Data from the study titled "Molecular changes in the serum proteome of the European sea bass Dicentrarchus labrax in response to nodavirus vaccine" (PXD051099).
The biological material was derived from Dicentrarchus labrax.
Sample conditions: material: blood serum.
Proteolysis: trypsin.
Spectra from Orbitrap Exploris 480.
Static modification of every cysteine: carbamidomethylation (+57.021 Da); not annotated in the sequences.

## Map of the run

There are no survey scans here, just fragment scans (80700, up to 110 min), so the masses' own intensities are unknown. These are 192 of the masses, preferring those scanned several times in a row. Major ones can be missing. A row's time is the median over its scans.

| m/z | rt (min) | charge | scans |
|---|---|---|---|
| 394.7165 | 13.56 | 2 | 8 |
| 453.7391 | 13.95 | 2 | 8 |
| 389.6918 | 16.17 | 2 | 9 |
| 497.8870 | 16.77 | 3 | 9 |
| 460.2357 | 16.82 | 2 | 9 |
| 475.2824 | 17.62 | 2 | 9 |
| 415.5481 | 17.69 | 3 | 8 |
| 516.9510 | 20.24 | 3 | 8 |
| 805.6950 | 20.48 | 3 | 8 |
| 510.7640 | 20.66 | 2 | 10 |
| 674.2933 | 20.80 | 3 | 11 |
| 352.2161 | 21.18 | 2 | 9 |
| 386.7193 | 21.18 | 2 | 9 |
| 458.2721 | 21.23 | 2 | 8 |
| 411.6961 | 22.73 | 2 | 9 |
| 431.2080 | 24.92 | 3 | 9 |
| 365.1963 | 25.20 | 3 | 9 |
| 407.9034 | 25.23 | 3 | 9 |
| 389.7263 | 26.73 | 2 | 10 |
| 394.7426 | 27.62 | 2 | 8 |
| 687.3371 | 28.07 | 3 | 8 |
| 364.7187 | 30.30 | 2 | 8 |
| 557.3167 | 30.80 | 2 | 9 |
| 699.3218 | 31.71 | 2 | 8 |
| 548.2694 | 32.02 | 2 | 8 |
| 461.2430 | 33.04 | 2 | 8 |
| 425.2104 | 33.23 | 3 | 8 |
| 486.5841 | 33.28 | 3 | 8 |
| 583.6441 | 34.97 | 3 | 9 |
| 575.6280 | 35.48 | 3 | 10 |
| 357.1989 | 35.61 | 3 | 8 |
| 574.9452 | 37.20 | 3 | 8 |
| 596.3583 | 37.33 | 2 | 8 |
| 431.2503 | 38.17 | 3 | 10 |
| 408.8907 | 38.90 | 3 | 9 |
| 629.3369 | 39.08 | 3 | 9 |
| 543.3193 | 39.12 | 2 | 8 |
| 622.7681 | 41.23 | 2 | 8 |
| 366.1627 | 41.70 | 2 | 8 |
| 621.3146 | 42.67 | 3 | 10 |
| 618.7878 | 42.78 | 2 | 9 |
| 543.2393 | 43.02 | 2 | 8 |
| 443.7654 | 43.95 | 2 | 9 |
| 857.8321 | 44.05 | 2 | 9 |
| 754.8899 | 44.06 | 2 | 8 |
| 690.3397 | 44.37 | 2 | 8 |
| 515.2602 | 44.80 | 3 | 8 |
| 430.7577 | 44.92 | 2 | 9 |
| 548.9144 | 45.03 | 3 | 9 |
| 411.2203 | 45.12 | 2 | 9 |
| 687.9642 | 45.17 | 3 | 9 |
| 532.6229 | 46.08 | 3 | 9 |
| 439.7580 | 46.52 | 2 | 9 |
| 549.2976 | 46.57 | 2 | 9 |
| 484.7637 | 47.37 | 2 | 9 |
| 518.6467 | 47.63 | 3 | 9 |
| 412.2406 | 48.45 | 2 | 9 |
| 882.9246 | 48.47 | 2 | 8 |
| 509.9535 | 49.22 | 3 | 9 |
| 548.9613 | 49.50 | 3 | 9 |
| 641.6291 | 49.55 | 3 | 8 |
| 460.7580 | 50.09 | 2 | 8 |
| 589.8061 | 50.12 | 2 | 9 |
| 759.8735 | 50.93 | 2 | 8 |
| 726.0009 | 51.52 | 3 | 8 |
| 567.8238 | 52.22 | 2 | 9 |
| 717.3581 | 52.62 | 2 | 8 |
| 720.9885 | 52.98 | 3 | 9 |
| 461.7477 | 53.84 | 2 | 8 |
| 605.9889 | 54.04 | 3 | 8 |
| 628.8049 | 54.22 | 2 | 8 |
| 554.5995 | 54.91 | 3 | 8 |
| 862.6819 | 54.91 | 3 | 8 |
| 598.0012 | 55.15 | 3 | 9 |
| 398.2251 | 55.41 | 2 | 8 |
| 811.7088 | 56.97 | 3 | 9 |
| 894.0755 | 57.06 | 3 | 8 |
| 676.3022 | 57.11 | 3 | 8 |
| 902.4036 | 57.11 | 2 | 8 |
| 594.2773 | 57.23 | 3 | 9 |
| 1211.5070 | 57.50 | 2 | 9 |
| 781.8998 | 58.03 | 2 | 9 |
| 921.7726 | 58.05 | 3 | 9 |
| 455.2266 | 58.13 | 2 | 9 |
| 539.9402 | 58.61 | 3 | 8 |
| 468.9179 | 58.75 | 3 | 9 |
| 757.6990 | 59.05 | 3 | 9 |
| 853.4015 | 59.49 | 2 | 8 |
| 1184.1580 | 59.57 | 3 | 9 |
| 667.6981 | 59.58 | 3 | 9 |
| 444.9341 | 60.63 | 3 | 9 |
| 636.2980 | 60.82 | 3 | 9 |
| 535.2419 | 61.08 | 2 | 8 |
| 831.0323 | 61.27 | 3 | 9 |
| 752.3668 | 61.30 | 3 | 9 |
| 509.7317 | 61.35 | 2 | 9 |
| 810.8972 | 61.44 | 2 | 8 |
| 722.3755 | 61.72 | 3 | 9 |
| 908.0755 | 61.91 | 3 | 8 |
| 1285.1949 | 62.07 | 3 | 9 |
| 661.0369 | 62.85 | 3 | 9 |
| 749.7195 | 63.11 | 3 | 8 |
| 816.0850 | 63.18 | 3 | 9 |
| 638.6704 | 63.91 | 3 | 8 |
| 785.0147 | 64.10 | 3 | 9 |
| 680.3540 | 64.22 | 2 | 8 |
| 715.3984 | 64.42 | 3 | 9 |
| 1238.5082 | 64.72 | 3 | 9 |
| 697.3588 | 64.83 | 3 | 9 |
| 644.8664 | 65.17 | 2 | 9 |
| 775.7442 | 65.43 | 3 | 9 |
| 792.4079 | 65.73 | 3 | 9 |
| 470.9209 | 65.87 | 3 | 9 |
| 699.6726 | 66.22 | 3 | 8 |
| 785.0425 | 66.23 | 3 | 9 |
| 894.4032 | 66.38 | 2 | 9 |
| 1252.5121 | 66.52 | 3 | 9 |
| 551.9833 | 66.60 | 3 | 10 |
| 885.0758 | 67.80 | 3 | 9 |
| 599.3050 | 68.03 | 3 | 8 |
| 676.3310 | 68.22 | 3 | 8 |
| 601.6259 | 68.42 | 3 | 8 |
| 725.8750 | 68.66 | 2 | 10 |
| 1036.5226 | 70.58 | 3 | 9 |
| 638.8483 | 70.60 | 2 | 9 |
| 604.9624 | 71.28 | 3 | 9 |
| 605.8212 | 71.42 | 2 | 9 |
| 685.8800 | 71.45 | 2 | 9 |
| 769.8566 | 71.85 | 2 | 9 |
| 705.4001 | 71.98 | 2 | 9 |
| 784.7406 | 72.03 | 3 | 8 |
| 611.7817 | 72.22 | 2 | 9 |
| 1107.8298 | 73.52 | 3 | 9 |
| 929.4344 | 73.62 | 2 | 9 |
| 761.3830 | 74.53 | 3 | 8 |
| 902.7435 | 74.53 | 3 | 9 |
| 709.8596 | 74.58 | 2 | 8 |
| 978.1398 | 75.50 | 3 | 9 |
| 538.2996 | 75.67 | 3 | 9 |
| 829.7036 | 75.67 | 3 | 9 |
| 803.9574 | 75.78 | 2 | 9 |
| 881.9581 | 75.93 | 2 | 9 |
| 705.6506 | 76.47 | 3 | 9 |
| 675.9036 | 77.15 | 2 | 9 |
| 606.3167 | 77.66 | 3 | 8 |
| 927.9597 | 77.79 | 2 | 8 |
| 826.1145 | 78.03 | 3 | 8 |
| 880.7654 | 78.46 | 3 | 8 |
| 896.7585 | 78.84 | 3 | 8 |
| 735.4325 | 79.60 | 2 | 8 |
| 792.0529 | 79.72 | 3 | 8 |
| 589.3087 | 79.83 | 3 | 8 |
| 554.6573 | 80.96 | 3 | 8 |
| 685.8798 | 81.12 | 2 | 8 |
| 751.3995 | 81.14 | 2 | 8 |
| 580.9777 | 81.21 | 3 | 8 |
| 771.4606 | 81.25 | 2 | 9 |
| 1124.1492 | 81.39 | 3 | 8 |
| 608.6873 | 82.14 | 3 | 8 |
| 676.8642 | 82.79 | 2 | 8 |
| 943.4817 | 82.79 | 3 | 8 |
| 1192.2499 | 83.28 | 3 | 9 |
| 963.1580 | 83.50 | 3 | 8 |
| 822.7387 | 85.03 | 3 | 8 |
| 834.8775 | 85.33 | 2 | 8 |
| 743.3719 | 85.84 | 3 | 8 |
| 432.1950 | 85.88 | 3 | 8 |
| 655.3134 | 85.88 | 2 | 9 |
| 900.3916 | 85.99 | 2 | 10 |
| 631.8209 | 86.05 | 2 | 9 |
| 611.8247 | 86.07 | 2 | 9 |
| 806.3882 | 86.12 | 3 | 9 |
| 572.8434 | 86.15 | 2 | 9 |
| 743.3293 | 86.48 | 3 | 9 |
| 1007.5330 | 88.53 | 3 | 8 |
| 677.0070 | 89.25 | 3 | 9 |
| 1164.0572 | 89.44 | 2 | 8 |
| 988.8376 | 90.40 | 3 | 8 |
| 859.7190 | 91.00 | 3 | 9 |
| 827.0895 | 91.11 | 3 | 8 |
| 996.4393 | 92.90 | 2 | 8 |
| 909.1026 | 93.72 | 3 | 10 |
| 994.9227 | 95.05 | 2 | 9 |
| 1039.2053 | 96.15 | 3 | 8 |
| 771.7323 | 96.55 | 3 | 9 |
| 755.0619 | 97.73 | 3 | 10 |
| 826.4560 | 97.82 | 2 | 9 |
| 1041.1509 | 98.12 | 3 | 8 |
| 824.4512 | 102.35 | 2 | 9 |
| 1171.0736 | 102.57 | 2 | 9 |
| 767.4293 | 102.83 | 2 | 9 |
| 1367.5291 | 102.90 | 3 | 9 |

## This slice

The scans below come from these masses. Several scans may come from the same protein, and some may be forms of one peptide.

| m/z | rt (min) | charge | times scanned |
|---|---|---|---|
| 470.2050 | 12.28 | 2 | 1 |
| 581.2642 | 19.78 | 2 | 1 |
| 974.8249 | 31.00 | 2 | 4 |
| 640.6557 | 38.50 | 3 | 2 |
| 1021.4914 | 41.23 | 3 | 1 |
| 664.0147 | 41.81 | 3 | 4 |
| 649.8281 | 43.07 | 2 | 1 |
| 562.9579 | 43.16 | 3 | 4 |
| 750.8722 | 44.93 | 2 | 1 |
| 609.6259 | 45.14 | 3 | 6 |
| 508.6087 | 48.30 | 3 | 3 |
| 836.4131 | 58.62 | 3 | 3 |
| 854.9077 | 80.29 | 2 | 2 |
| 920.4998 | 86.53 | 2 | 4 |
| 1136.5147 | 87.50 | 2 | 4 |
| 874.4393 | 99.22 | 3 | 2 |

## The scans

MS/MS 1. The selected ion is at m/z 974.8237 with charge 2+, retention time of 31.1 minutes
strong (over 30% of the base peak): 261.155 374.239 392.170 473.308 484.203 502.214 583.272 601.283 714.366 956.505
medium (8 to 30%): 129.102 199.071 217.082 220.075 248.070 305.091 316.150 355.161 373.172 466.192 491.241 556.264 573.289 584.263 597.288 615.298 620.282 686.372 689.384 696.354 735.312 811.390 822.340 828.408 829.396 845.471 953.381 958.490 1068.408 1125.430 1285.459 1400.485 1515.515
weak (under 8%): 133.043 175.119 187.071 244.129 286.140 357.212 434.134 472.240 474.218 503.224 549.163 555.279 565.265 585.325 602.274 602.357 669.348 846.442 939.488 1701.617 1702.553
Labelled peaks: a1 133.04; y1 175.12; a2 220.08; b2 248.07; int EVG 286.14; b3 305.09; y3 392.17; b4 434.13; y4 491.24; b5 549.16; y5-H2O 602.27; y5 620.28; y6 735.31; y7 822.34; y8 953.38; y9 1068.41; y10 1125.43; y11 1285.46; y12 1400.49; y13 1515.52
Peptide call: CSGEDDCGDMSDEVGCR
Estimated confidence: 0.99
From: Complement component C8 beta chain (A0A8C4ETN9)

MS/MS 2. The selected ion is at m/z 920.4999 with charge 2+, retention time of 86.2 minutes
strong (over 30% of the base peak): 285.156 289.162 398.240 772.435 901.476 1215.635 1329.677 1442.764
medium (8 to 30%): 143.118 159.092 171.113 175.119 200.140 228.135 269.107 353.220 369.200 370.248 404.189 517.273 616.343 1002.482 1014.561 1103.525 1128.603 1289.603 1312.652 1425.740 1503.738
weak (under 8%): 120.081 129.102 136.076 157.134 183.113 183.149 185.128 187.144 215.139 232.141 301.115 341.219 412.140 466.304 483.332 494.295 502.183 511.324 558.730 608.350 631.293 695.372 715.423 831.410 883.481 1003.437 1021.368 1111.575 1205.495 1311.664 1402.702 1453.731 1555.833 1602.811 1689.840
Labelled peaks: a2 143.12; b2 171.11; y1 175.12; int IN-CO 200.14; int IN 228.14; b3 285.16; y2 289.16; int INI 341.22; a4 370.25; b4 398.24; y3 404.19; a5 483.33; b5-NH3 494.30; b5 511.32; y4 517.27; y5 616.34; b7-NH3 695.37; y7 772.44; y16-NH3++ 883.48; y8 901.48; y9 1014.56; y10-NH3 1111.58; y10 1128.60; y11 1215.64; y12-H2O 1311.66; y12-NH3 1312.65; y12 1329.68; y13-NH3 1425.74; y13 1442.76; y14 1555.83
Peptide call: GINILNSNLEGVVLDNR
Estimated confidence: 0.99
From: Complement component C8 beta chain (A0A8C4ETN9)

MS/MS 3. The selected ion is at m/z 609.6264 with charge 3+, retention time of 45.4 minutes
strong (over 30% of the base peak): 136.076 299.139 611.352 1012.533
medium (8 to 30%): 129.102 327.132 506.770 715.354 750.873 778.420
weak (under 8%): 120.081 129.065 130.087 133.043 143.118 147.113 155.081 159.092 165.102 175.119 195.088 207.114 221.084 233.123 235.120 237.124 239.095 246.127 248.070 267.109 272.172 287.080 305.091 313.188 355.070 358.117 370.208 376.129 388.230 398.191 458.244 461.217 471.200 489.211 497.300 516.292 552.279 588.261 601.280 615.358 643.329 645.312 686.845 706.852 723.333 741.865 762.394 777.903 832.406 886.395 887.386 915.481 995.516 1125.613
Labelled peaks: int AG 129.07; immonium C(cam) 133.04; immonium Y 136.08; y1 175.12; int PH 235.12; int SC 248.07; int GSC-H2O 287.08; a2 299.14; int GSC 305.09; b2 327.13; int AGSC 376.13; y3 388.23; y7++ 458.24; y8++ 506.77; y4 516.29; y5 615.36; y10++ 643.33; y11++ 686.85; y12++ 715.35; y13-H2O++ 741.87; y13++ 750.87; y6 778.42; y14++ 832.41; y7 915.48; y8-NH3 995.52; y8 1012.53; y9 1125.61
Peptide call: YYAGSCLPHYVQNVR
Estimated confidence: 0.99
From: Complement component C8 beta chain (A0A8C4ETN9)

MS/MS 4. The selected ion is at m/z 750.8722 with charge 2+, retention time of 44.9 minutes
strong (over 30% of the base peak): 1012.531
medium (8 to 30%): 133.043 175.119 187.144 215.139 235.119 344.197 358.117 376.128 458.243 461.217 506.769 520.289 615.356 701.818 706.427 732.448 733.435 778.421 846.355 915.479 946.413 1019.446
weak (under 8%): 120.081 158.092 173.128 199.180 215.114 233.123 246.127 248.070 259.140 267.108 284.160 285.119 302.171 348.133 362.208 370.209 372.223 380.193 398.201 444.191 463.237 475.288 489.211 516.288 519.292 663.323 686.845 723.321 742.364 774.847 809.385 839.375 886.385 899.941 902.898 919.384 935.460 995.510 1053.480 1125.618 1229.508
Against scan 3, the neutral mass is about 326.13 Da lighter. Shared peaks include that scan's y5, y6, y7, y7++, y8, y8++, y9 and y11++.
Labelled peaks: immonium C(cam) 133.04; y1-NH3 158.09; y1 175.12; int PH 235.12; int SC 248.07; a4 348.13; b4-H2O 358.12; b4 376.13; y7++ 458.24; a5 461.22; b5 489.21; y8++ 506.77; y4 516.29; y5 615.36; y11++ 686.85; b7 723.32; precursor-NH3++ 742.36; y6 778.42; b8 886.39; y7 915.48; y8-NH3 995.51; y8 1012.53; y9 1125.62
Peptide call: AGSCLPHYVQNVR
Estimated confidence: 0.99
From: Complement component C8 beta chain (A0A8C4ETN9)

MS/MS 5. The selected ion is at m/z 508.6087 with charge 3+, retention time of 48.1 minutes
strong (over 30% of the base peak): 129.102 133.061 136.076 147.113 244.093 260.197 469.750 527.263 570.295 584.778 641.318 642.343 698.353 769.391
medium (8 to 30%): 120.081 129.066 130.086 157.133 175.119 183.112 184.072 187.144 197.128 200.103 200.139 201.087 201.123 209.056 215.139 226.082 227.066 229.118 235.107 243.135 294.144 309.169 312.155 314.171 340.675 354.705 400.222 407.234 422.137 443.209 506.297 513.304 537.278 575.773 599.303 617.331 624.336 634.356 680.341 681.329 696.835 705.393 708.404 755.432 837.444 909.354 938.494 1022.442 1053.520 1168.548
Labelled peaks: y1-H2O 129.10; y1-NH3 130.09; immonium Y 136.08; y1 147.11; b2-NH3 183.11; b2 200.14; y2 260.20; int AEL 314.17; b4 400.22; y3 407.23; y4-CH4SO 506.30; b5 513.30; y4 570.30; b6-H2O 624.34; y5-CH4SO 634.36; b6 642.34; y5-NH3 681.33; y5 698.35; y6-CH4SO 705.39; b7 755.43; y6 769.39
Peptide call: AKAELELAQYM[Oxidation]LK
Estimated confidence: 0.99
From: Complement component C8 beta chain (A0A8C4ETN9)

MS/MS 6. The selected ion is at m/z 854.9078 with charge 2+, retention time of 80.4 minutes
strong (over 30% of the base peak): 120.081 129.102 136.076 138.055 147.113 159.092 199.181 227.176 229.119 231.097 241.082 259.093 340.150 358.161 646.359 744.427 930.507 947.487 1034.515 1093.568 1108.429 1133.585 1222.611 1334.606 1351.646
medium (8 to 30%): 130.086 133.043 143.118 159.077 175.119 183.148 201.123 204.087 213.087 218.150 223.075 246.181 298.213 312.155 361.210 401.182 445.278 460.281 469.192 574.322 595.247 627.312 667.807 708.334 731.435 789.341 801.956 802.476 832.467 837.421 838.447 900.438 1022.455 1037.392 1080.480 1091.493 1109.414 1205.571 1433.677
Labelled peaks: y1-H2O 129.10; y1-NH3 130.09; immonium Y 136.08; y1 147.11; immonium W 159.09; y2-NH3 201.12; y2 218.15; int EV 229.12; a2 231.10; b2-H2O 241.08; b2 259.09; b3-H2O 340.15; b3 358.16; y4 445.28; b4-H2O 469.19; y5 574.32; y7 744.43; y8 930.51; y9 1093.57; y10 1222.61; y11 1351.65
Peptide call: EEVEEYWGIENLAK
Estimated confidence: 0.99
From: Complement component C8 beta chain (A0A8C4ETN9)

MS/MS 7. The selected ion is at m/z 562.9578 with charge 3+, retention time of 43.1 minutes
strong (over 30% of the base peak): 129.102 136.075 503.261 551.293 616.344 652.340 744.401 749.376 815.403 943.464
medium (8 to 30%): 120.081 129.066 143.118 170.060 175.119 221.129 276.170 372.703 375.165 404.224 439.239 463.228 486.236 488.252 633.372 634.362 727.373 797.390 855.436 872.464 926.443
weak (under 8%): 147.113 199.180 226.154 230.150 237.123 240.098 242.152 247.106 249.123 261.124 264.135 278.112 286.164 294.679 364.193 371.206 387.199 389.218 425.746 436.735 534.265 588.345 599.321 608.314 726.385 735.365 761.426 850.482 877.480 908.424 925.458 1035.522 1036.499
Labelled peaks: immonium F 120.08; immonium Y 136.08; y1 175.12; int TF-CO 221.13; b2 226.15; int LQ 242.15; int TF 249.12; int PY 261.12; y2 276.17; int YN 278.11; b6-NH3++ 364.19; b3-H2O 371.21; b6++ 372.70; int PYN 375.17; y3-NH3 387.20; b3 389.22; y3 404.22; b7++ 436.74; y7-H2O++ 463.23; b4-NH3 486.24; int PYNL 488.25; b4 503.26; y4-NH3 534.27; y4 551.29; b5-NH3 599.32; b5 616.34; y5 652.34; b6-H2O 726.39; b6-NH3 727.37; b6 744.40; y6-H2O 797.39; y6 815.40; b7-NH3 855.44; b7 872.46; y7-H2O 925.46; y7-NH3 926.44; y7 943.46; b8 1035.52
Peptide call: KPYNLQQYTFQTR
Estimated confidence: 0.99
From: Complement component C8 beta chain (A0A8C4ETN9)

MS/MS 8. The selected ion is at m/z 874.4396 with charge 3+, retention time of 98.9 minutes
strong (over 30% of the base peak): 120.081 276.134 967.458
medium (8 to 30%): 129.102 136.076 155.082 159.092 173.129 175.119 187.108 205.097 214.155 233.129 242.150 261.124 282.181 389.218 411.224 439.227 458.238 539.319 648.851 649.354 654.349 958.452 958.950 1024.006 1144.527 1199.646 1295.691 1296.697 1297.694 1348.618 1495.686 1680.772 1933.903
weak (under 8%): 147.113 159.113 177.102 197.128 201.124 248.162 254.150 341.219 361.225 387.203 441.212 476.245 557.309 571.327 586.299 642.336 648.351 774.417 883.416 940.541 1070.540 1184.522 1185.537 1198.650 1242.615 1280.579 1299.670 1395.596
Labelled peaks: immonium F 120.08; y1-H2O 129.10; immonium Y 136.08; y1 147.11; int PG 155.08; a2 159.11; int SI-CO 173.13; int GF-CO 177.10; b2 187.11; int SI 201.12; int GF 205.10; y2 248.16; int PGV 254.15; int QF 276.13; b3-H2O 282.18; int IGFA 389.22; y3 411.22; int PGVGQ 439.23; y4 539.32; b6-H2O 557.31; int PGVGQF 586.30; y5 654.35; y7 883.42; y17-H2O++ 958.45; y17-NH3++ 958.95; y17++ 967.46; y18++ 1024.01; y9 1144.53; y11 1348.62; y12 1495.69; y14 1680.77; y17 1933.90
Peptide call: VSIGFAIPGVGQFGFNFNDDKYTK
Estimated confidence: 0.99
From: Complement component C8 beta chain (A0A8C4ETN9)

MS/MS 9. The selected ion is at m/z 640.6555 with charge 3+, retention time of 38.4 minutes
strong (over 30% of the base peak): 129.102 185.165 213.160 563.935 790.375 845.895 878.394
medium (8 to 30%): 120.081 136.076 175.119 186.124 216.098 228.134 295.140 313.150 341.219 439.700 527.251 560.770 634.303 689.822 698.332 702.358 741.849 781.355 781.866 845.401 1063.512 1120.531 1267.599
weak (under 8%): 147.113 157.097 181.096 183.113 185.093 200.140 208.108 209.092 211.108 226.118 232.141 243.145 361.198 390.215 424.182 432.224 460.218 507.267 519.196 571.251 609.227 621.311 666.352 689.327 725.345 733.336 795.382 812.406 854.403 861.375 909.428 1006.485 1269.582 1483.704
Labelled peaks: immonium F 120.08; int PS-CO 157.10; y1 175.12; int PS 185.09; a2 185.17; int GK 186.12; int VQ-CO 200.14; b2 213.16; int SQ 216.10; int QP 226.12; int VQ 228.13; y2 232.14; int GGK 243.15; int QPS-H2O 295.14; int QPS 313.15; b3 341.22; int FGGK 390.22; y7++ 439.70; int PSQF 460.22; y4 507.27; y14+++ 527.25; y10++ 560.77; y5 621.31; y11++ 634.30; y12-NH3++ 689.82; y12++ 698.33; y13-NH3++ 733.34; y13++ 741.85; y14-NH3++ 781.87; y14++ 790.38; y15-H2O++ 845.40; y15-NH3++ 845.90; y15++ 854.40; y7-NH3 861.38; y7 878.39; y8 1006.49; y9 1063.51; y10 1120.53; y11 1267.60
Peptide call: LVQPSQFGGKPCNFQGR
Estimated confidence: 0.99
From: Complement component C8 beta chain (A0A8C4ETN9)

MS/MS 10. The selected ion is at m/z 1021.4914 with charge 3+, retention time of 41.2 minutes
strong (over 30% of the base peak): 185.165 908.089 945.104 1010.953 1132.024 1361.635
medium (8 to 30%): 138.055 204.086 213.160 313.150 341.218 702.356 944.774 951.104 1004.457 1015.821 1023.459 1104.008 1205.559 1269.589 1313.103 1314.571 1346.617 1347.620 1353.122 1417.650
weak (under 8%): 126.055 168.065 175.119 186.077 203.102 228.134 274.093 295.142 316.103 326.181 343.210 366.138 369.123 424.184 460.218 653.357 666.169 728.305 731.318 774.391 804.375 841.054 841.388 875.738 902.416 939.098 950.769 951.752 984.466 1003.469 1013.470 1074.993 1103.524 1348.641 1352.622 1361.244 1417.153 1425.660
Relative to scan 9, the neutral mass is about 1142.51 Da heavier. Shared peaks include scan 9's b2, b3 and y1. Shifted by that mass, divided by the ion's charge: that scan's y7++ to 1010.95 (y17++ here), y10++ to 1132.02 (y20++ here), y11++ to 1205.56 (y21++ here), y12++ to 1269.59 (y22++ here), y13++ to 1313.10 (y23++ here).
Labelled peaks: y1 175.12; a2 185.17; b2 213.16; int VQ 228.13; int QPS-H2O 295.14; int QPS 313.15; y3-NH3 326.18; b3 341.22; y3 343.21; int PSQF 460.22; b6 653.36; y7 774.39; y24+++ 908.09; y17++ 1010.95; precursor-NH3+++ 1015.82; y18++ 1074.99; y19++ 1103.52; y20++ 1132.02; y21++ 1205.56; y22++ 1269.59; y23++ 1313.10; y24-H2O++ 1352.62; y24-NH3++ 1353.12; y24++ 1361.64; y25-NH3++ 1417.15; y25-NH3++ isotope 1417.65; y25++ 1425.66
Peptide call: LVQPSQFGGKPCNFQGREEEACTVPAR
Estimated confidence: 0.90
From: Complement component C8 beta chain (A0A8C4ETN9)

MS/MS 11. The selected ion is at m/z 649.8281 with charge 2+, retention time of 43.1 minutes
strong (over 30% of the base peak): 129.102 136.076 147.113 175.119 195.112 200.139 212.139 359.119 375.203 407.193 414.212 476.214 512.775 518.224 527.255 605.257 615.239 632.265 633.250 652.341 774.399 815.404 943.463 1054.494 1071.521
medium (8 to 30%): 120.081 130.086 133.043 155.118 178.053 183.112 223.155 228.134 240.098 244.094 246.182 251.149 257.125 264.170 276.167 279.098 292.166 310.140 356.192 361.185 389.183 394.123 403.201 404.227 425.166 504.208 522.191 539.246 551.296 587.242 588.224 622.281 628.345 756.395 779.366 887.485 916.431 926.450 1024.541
Against scan 7, this peptide measures about 388.21 Da lighter. Recurring here: that scan's y1, y2, y3, y4, y5, y6 and y7. Shifted by that mass: scan 7's b5 to 228.13 (b2 here), b6 to 356.19 (b3 here).
Labelled peaks: immonium F 120.08; immonium Y 136.08; y1 175.12; a2 200.14; b2 228.13; y2 276.17; b3 356.19; y3 404.23; y8-H2O++ 527.26; y4 551.30; y5 652.34; y6 815.40; y7 943.46; y8-NH3 1054.49; y8 1071.52
Peptide call: NLQQYTFQTR
Estimated confidence: 0.99
From: Complement component C8 beta chain (A0A8C4ETN9)

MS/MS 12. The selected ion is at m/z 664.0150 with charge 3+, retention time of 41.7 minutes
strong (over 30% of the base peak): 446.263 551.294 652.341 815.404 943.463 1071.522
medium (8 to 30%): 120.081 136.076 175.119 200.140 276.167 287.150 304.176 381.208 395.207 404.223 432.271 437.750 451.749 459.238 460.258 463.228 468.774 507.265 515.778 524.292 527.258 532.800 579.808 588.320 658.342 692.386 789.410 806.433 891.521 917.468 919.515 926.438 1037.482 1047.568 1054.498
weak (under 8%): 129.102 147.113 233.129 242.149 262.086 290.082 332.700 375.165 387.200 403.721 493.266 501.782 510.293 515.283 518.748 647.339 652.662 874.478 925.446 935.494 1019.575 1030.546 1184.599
Compared with scan 7, this peptide measures about 303.17 Da heavier. Shared peaks include scan 7's y1, y2, y3, y4, y5, y6 and y7. Moved by the same mass, divided by the ion's charge: scan 7's b3 to 692.39 (b5 here), b4 to 806.43 (b6 here), b5 to 919.52 (b7 here), b6 to 1047.57 (b8 here), b6++ to 524.29 (b8++ here).
Labelled peaks: immonium F 120.08; immonium Y 136.08; y1 175.12; int LQ 242.15; y2 276.17; b2-NH3 287.15; b2 304.18; int PYN 375.17; y3-NH3 387.20; b6-NH3++ 395.21; b6++ 403.72; y3 404.22; b3 432.27; b7-NH3++ 451.75; b7++ 460.26; y7-H2O++ 463.23; b8-H2O++ 515.28; b8-NH3++ 515.78; b8++ 524.29; y8-H2O++ 527.26; y4 551.29; b9-NH3++ 579.81; b9++ 588.32; y5 652.34; precursor-NH3+++ 658.34; b5 692.39; b6-NH3 789.41; b6 806.43; y6 815.40; a7 891.52; b7 919.52; y7-H2O 925.45; y7-NH3 926.44; y7 943.46; a8 1019.58; b8-NH3 1030.55; b8 1047.57; y8-NH3 1054.50; y8 1071.52; y9 1184.60
Peptide call: FRKPYNLQQYTFQTR
Estimated confidence: 0.99
From: Complement component C8 beta chain (A0A8C4ETN9)

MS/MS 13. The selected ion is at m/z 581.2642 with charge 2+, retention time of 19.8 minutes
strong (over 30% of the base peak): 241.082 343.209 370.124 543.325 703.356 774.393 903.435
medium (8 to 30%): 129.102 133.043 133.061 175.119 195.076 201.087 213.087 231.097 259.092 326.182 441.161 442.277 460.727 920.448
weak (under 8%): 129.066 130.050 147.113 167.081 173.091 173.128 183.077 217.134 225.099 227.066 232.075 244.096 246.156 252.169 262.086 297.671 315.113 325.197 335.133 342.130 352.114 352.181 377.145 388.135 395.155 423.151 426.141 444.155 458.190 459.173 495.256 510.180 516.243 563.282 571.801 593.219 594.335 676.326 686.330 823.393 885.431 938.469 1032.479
Against scan 10, the neutral mass is about 1900.94 Da lighter. Recurring here: scan 10's y1, y3 and y7.
Labelled peaks: immonium C(cam) 133.04; int EA-CO 173.09; y1 175.12; int EA-H2O 183.08; int EA 201.09; a2 231.10; int AC 232.08; b2-H2O 241.08; y2 246.16; b2 259.09; int CT 262.09; y3-H2O 325.20; y3-NH3 326.18; y3 343.21; y6++ 352.18; b3-H2O 370.12; b3 388.14; b4-H2O 441.16; y4 442.28; b4 459.17; y5 543.33; y6-NH3 686.33; y6 703.36; y7 774.39; y8-H2O 885.43; y8 903.44; y9 1032.48
Peptide call: EEEACTVPAR
Estimated confidence: 0.99
From: Complement component C8 beta chain (A0A8C4ETN9)

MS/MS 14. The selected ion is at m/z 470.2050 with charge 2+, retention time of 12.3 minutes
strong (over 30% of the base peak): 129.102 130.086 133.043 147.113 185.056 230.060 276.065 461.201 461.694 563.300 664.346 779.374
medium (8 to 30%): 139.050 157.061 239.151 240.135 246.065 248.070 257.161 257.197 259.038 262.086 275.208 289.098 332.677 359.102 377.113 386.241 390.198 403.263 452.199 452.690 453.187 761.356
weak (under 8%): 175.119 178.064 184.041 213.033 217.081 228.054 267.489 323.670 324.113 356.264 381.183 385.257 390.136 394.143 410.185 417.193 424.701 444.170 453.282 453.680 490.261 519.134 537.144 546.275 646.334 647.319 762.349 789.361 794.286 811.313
Labelled peaks: y1-H2O 129.10; y1-NH3 130.09; a1 133.04; y1 147.11; int DT 217.08; a2 248.07; int QK 257.16; y2-H2O 257.20; int TC 262.09; y2 275.21; b2 276.07; int CQ 289.10; y5-H2O++ 323.67; y5++ 332.68; b3-H2O 359.10; b3 377.11; y6-H2O++ 381.18; y3-H2O 385.26; y3-NH3 386.24; y3 403.26; int CQK 417.19; precursor-H2O++ 461.20; precursor-NH3++ 461.69; b4-H2O 519.13; b4 537.14; y4-NH3 546.28; y4 563.30; y5-H2O 646.33; y5-NH3 647.32; y5 664.35; y6-H2O 761.36; y6-NH3 762.35; y6 779.37
Peptide call: CDTCQKK
Estimated confidence: 0.99
From: Complement component C8 beta chain (A0A8C4ETN9)

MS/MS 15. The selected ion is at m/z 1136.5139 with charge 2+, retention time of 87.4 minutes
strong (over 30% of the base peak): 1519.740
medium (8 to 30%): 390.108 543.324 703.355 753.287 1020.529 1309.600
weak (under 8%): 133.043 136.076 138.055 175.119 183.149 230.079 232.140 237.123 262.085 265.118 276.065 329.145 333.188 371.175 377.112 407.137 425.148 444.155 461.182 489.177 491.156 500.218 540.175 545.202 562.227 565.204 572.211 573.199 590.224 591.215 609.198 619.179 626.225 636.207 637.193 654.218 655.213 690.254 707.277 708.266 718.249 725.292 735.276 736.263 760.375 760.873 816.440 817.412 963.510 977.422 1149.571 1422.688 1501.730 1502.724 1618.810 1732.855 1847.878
Labelled peaks: immonium C(cam) 133.04; immonium Y 136.08; y1 175.12; int DN 230.08; y2 232.14; a2 237.12; int TC 262.09; b2 265.12; int CD 276.07; int DNV 329.15; y3 333.19; int PLC 371.18; int TCD 377.11; int CDN 390.11; b3-H2O 407.14; b3 425.15; int CDNV 489.18; int TCDN 491.16; int PLCE 500.22; b4 540.18; y5 543.32; a5 626.23; b5-H2O 636.21; b5-NH3 637.19; b5 654.22; y6 703.36; a6 725.29; b6-H2O 735.28; b6-NH3 736.26; b6 753.29; y13++ 760.38; y13++ isotope 760.87; y7 816.44; y8 963.51; y9 1020.53; y10 1149.57; y11 1309.60; y12 1422.69; y13-H2O 1501.73; y13-NH3 1502.72; y13 1519.74; y14 1618.81; y15 1732.86; y16 1847.88
Peptide call: YTCDNVPLCEGFLCPLTGR
Estimated confidence: 0.99
From: Complement component C8 beta chain (A0A8C4ETN9)

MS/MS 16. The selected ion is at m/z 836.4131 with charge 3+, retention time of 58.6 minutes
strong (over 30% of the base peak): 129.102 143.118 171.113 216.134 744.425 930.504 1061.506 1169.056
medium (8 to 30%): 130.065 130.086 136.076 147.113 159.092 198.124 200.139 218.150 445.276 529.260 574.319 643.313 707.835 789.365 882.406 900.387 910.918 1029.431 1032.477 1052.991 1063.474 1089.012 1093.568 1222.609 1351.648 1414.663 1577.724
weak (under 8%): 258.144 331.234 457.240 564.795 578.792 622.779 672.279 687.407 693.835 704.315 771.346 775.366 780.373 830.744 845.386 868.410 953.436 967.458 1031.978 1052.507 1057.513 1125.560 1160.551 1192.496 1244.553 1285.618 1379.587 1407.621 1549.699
Compared with scan 6, this peptide measures about 798.42 Da heavier. The peaks in common include that scan's y2, y4, y5, y7, y8, y9, y10 and y11. Moved by the same mass: scan 6's b2 to 1057.51 (b9 here).
Labelled peaks: y1-H2O 129.10; y1-NH3 130.09; immonium Y 136.08; a2 143.12; y1 147.11; immonium W 159.09; b2 171.11; int SK-H2O 198.12; y2-H2O 200.14; int SK 216.13; y2 218.15; b3 258.14; y3 331.23; y4 445.28; y8-NH3++ 457.24; b9++ 529.26; y5 574.32; b10++ 578.79; int PCREE 672.28; y6 687.41; b12++ 707.84; y7 744.43; int PCREEV 771.35; b13++ 789.37; precursor-NH3+++ 830.74; b14++ 882.41; b15++ 910.92; y8 930.50; b16++ 967.46; b17++ 1031.98; b17++ isotope 1032.48; y17-NH3++ 1052.99; b9 1057.51; y17++ 1061.51; y9 1093.57; y19-NH3++ 1160.55; y19++ 1169.06; y10 1222.61; b11 1285.62; y11 1351.65; b12 1414.66; b13 1577.72
Peptide call: AVSKPCREEVEEYWGIENLAK
Estimated confidence: 0.99
From: Complement component C8 beta chain (A0A8C4ETN9)

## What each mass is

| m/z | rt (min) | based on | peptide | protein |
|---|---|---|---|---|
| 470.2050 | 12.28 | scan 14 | CDTCQKK | Complement component C8 beta chain (A0A8C4ETN9) |
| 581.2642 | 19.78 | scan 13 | EEEACTVPAR | Complement component C8 beta chain (A0A8C4ETN9) |
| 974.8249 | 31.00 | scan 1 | CSGEDDCGDMSDEVGCR | Complement component C8 beta chain (A0A8C4ETN9) |
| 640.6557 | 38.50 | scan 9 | LVQPSQFGGKPCNFQGR | Complement component C8 beta chain (A0A8C4ETN9) |
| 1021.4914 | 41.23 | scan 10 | LVQPSQFGGKPCNFQGREEEACTVPAR | Complement component C8 beta chain (A0A8C4ETN9) |
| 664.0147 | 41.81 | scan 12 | FRKPYNLQQYTFQTR | Complement component C8 beta chain (A0A8C4ETN9) |
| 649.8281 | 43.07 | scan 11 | NLQQYTFQTR | Complement component C8 beta chain (A0A8C4ETN9) |
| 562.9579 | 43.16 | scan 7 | KPYNLQQYTFQTR | Complement component C8 beta chain (A0A8C4ETN9) |
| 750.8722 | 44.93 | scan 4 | AGSCLPHYVQNVR | Complement component C8 beta chain (A0A8C4ETN9) |
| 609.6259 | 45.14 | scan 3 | YYAGSCLPHYVQNVR | Complement component C8 beta chain (A0A8C4ETN9) |
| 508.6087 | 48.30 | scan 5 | AKAELELAQYM[Oxidation]LK | Complement component C8 beta chain (A0A8C4ETN9) |
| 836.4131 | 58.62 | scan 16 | AVSKPCREEVEEYWGIENLAK | Complement component C8 beta chain (A0A8C4ETN9) |
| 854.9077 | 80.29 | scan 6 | EEVEEYWGIENLAK | Complement component C8 beta chain (A0A8C4ETN9) |
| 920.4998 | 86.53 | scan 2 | GINILNSNLEGVVLDNR | Complement component C8 beta chain (A0A8C4ETN9) |
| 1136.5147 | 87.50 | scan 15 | YTCDNVPLCEGFLCPLTGR | Complement component C8 beta chain (A0A8C4ETN9) |
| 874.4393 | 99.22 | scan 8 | VSIGFAIPGVGQFGFNFNDDKYTK | Complement component C8 beta chain (A0A8C4ETN9) |

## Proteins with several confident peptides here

- Scans 1, 2, 3, 4, 5, 6, 7, 8, 9, 10, 11, 12, 13, 14, 15 and 16: 16 peptides of Complement component C8 beta chain (A0A8C4ETN9). These scans cover residues 45-51, 58-103, 111-195, 225-248 and 266-278 of its 563 residues.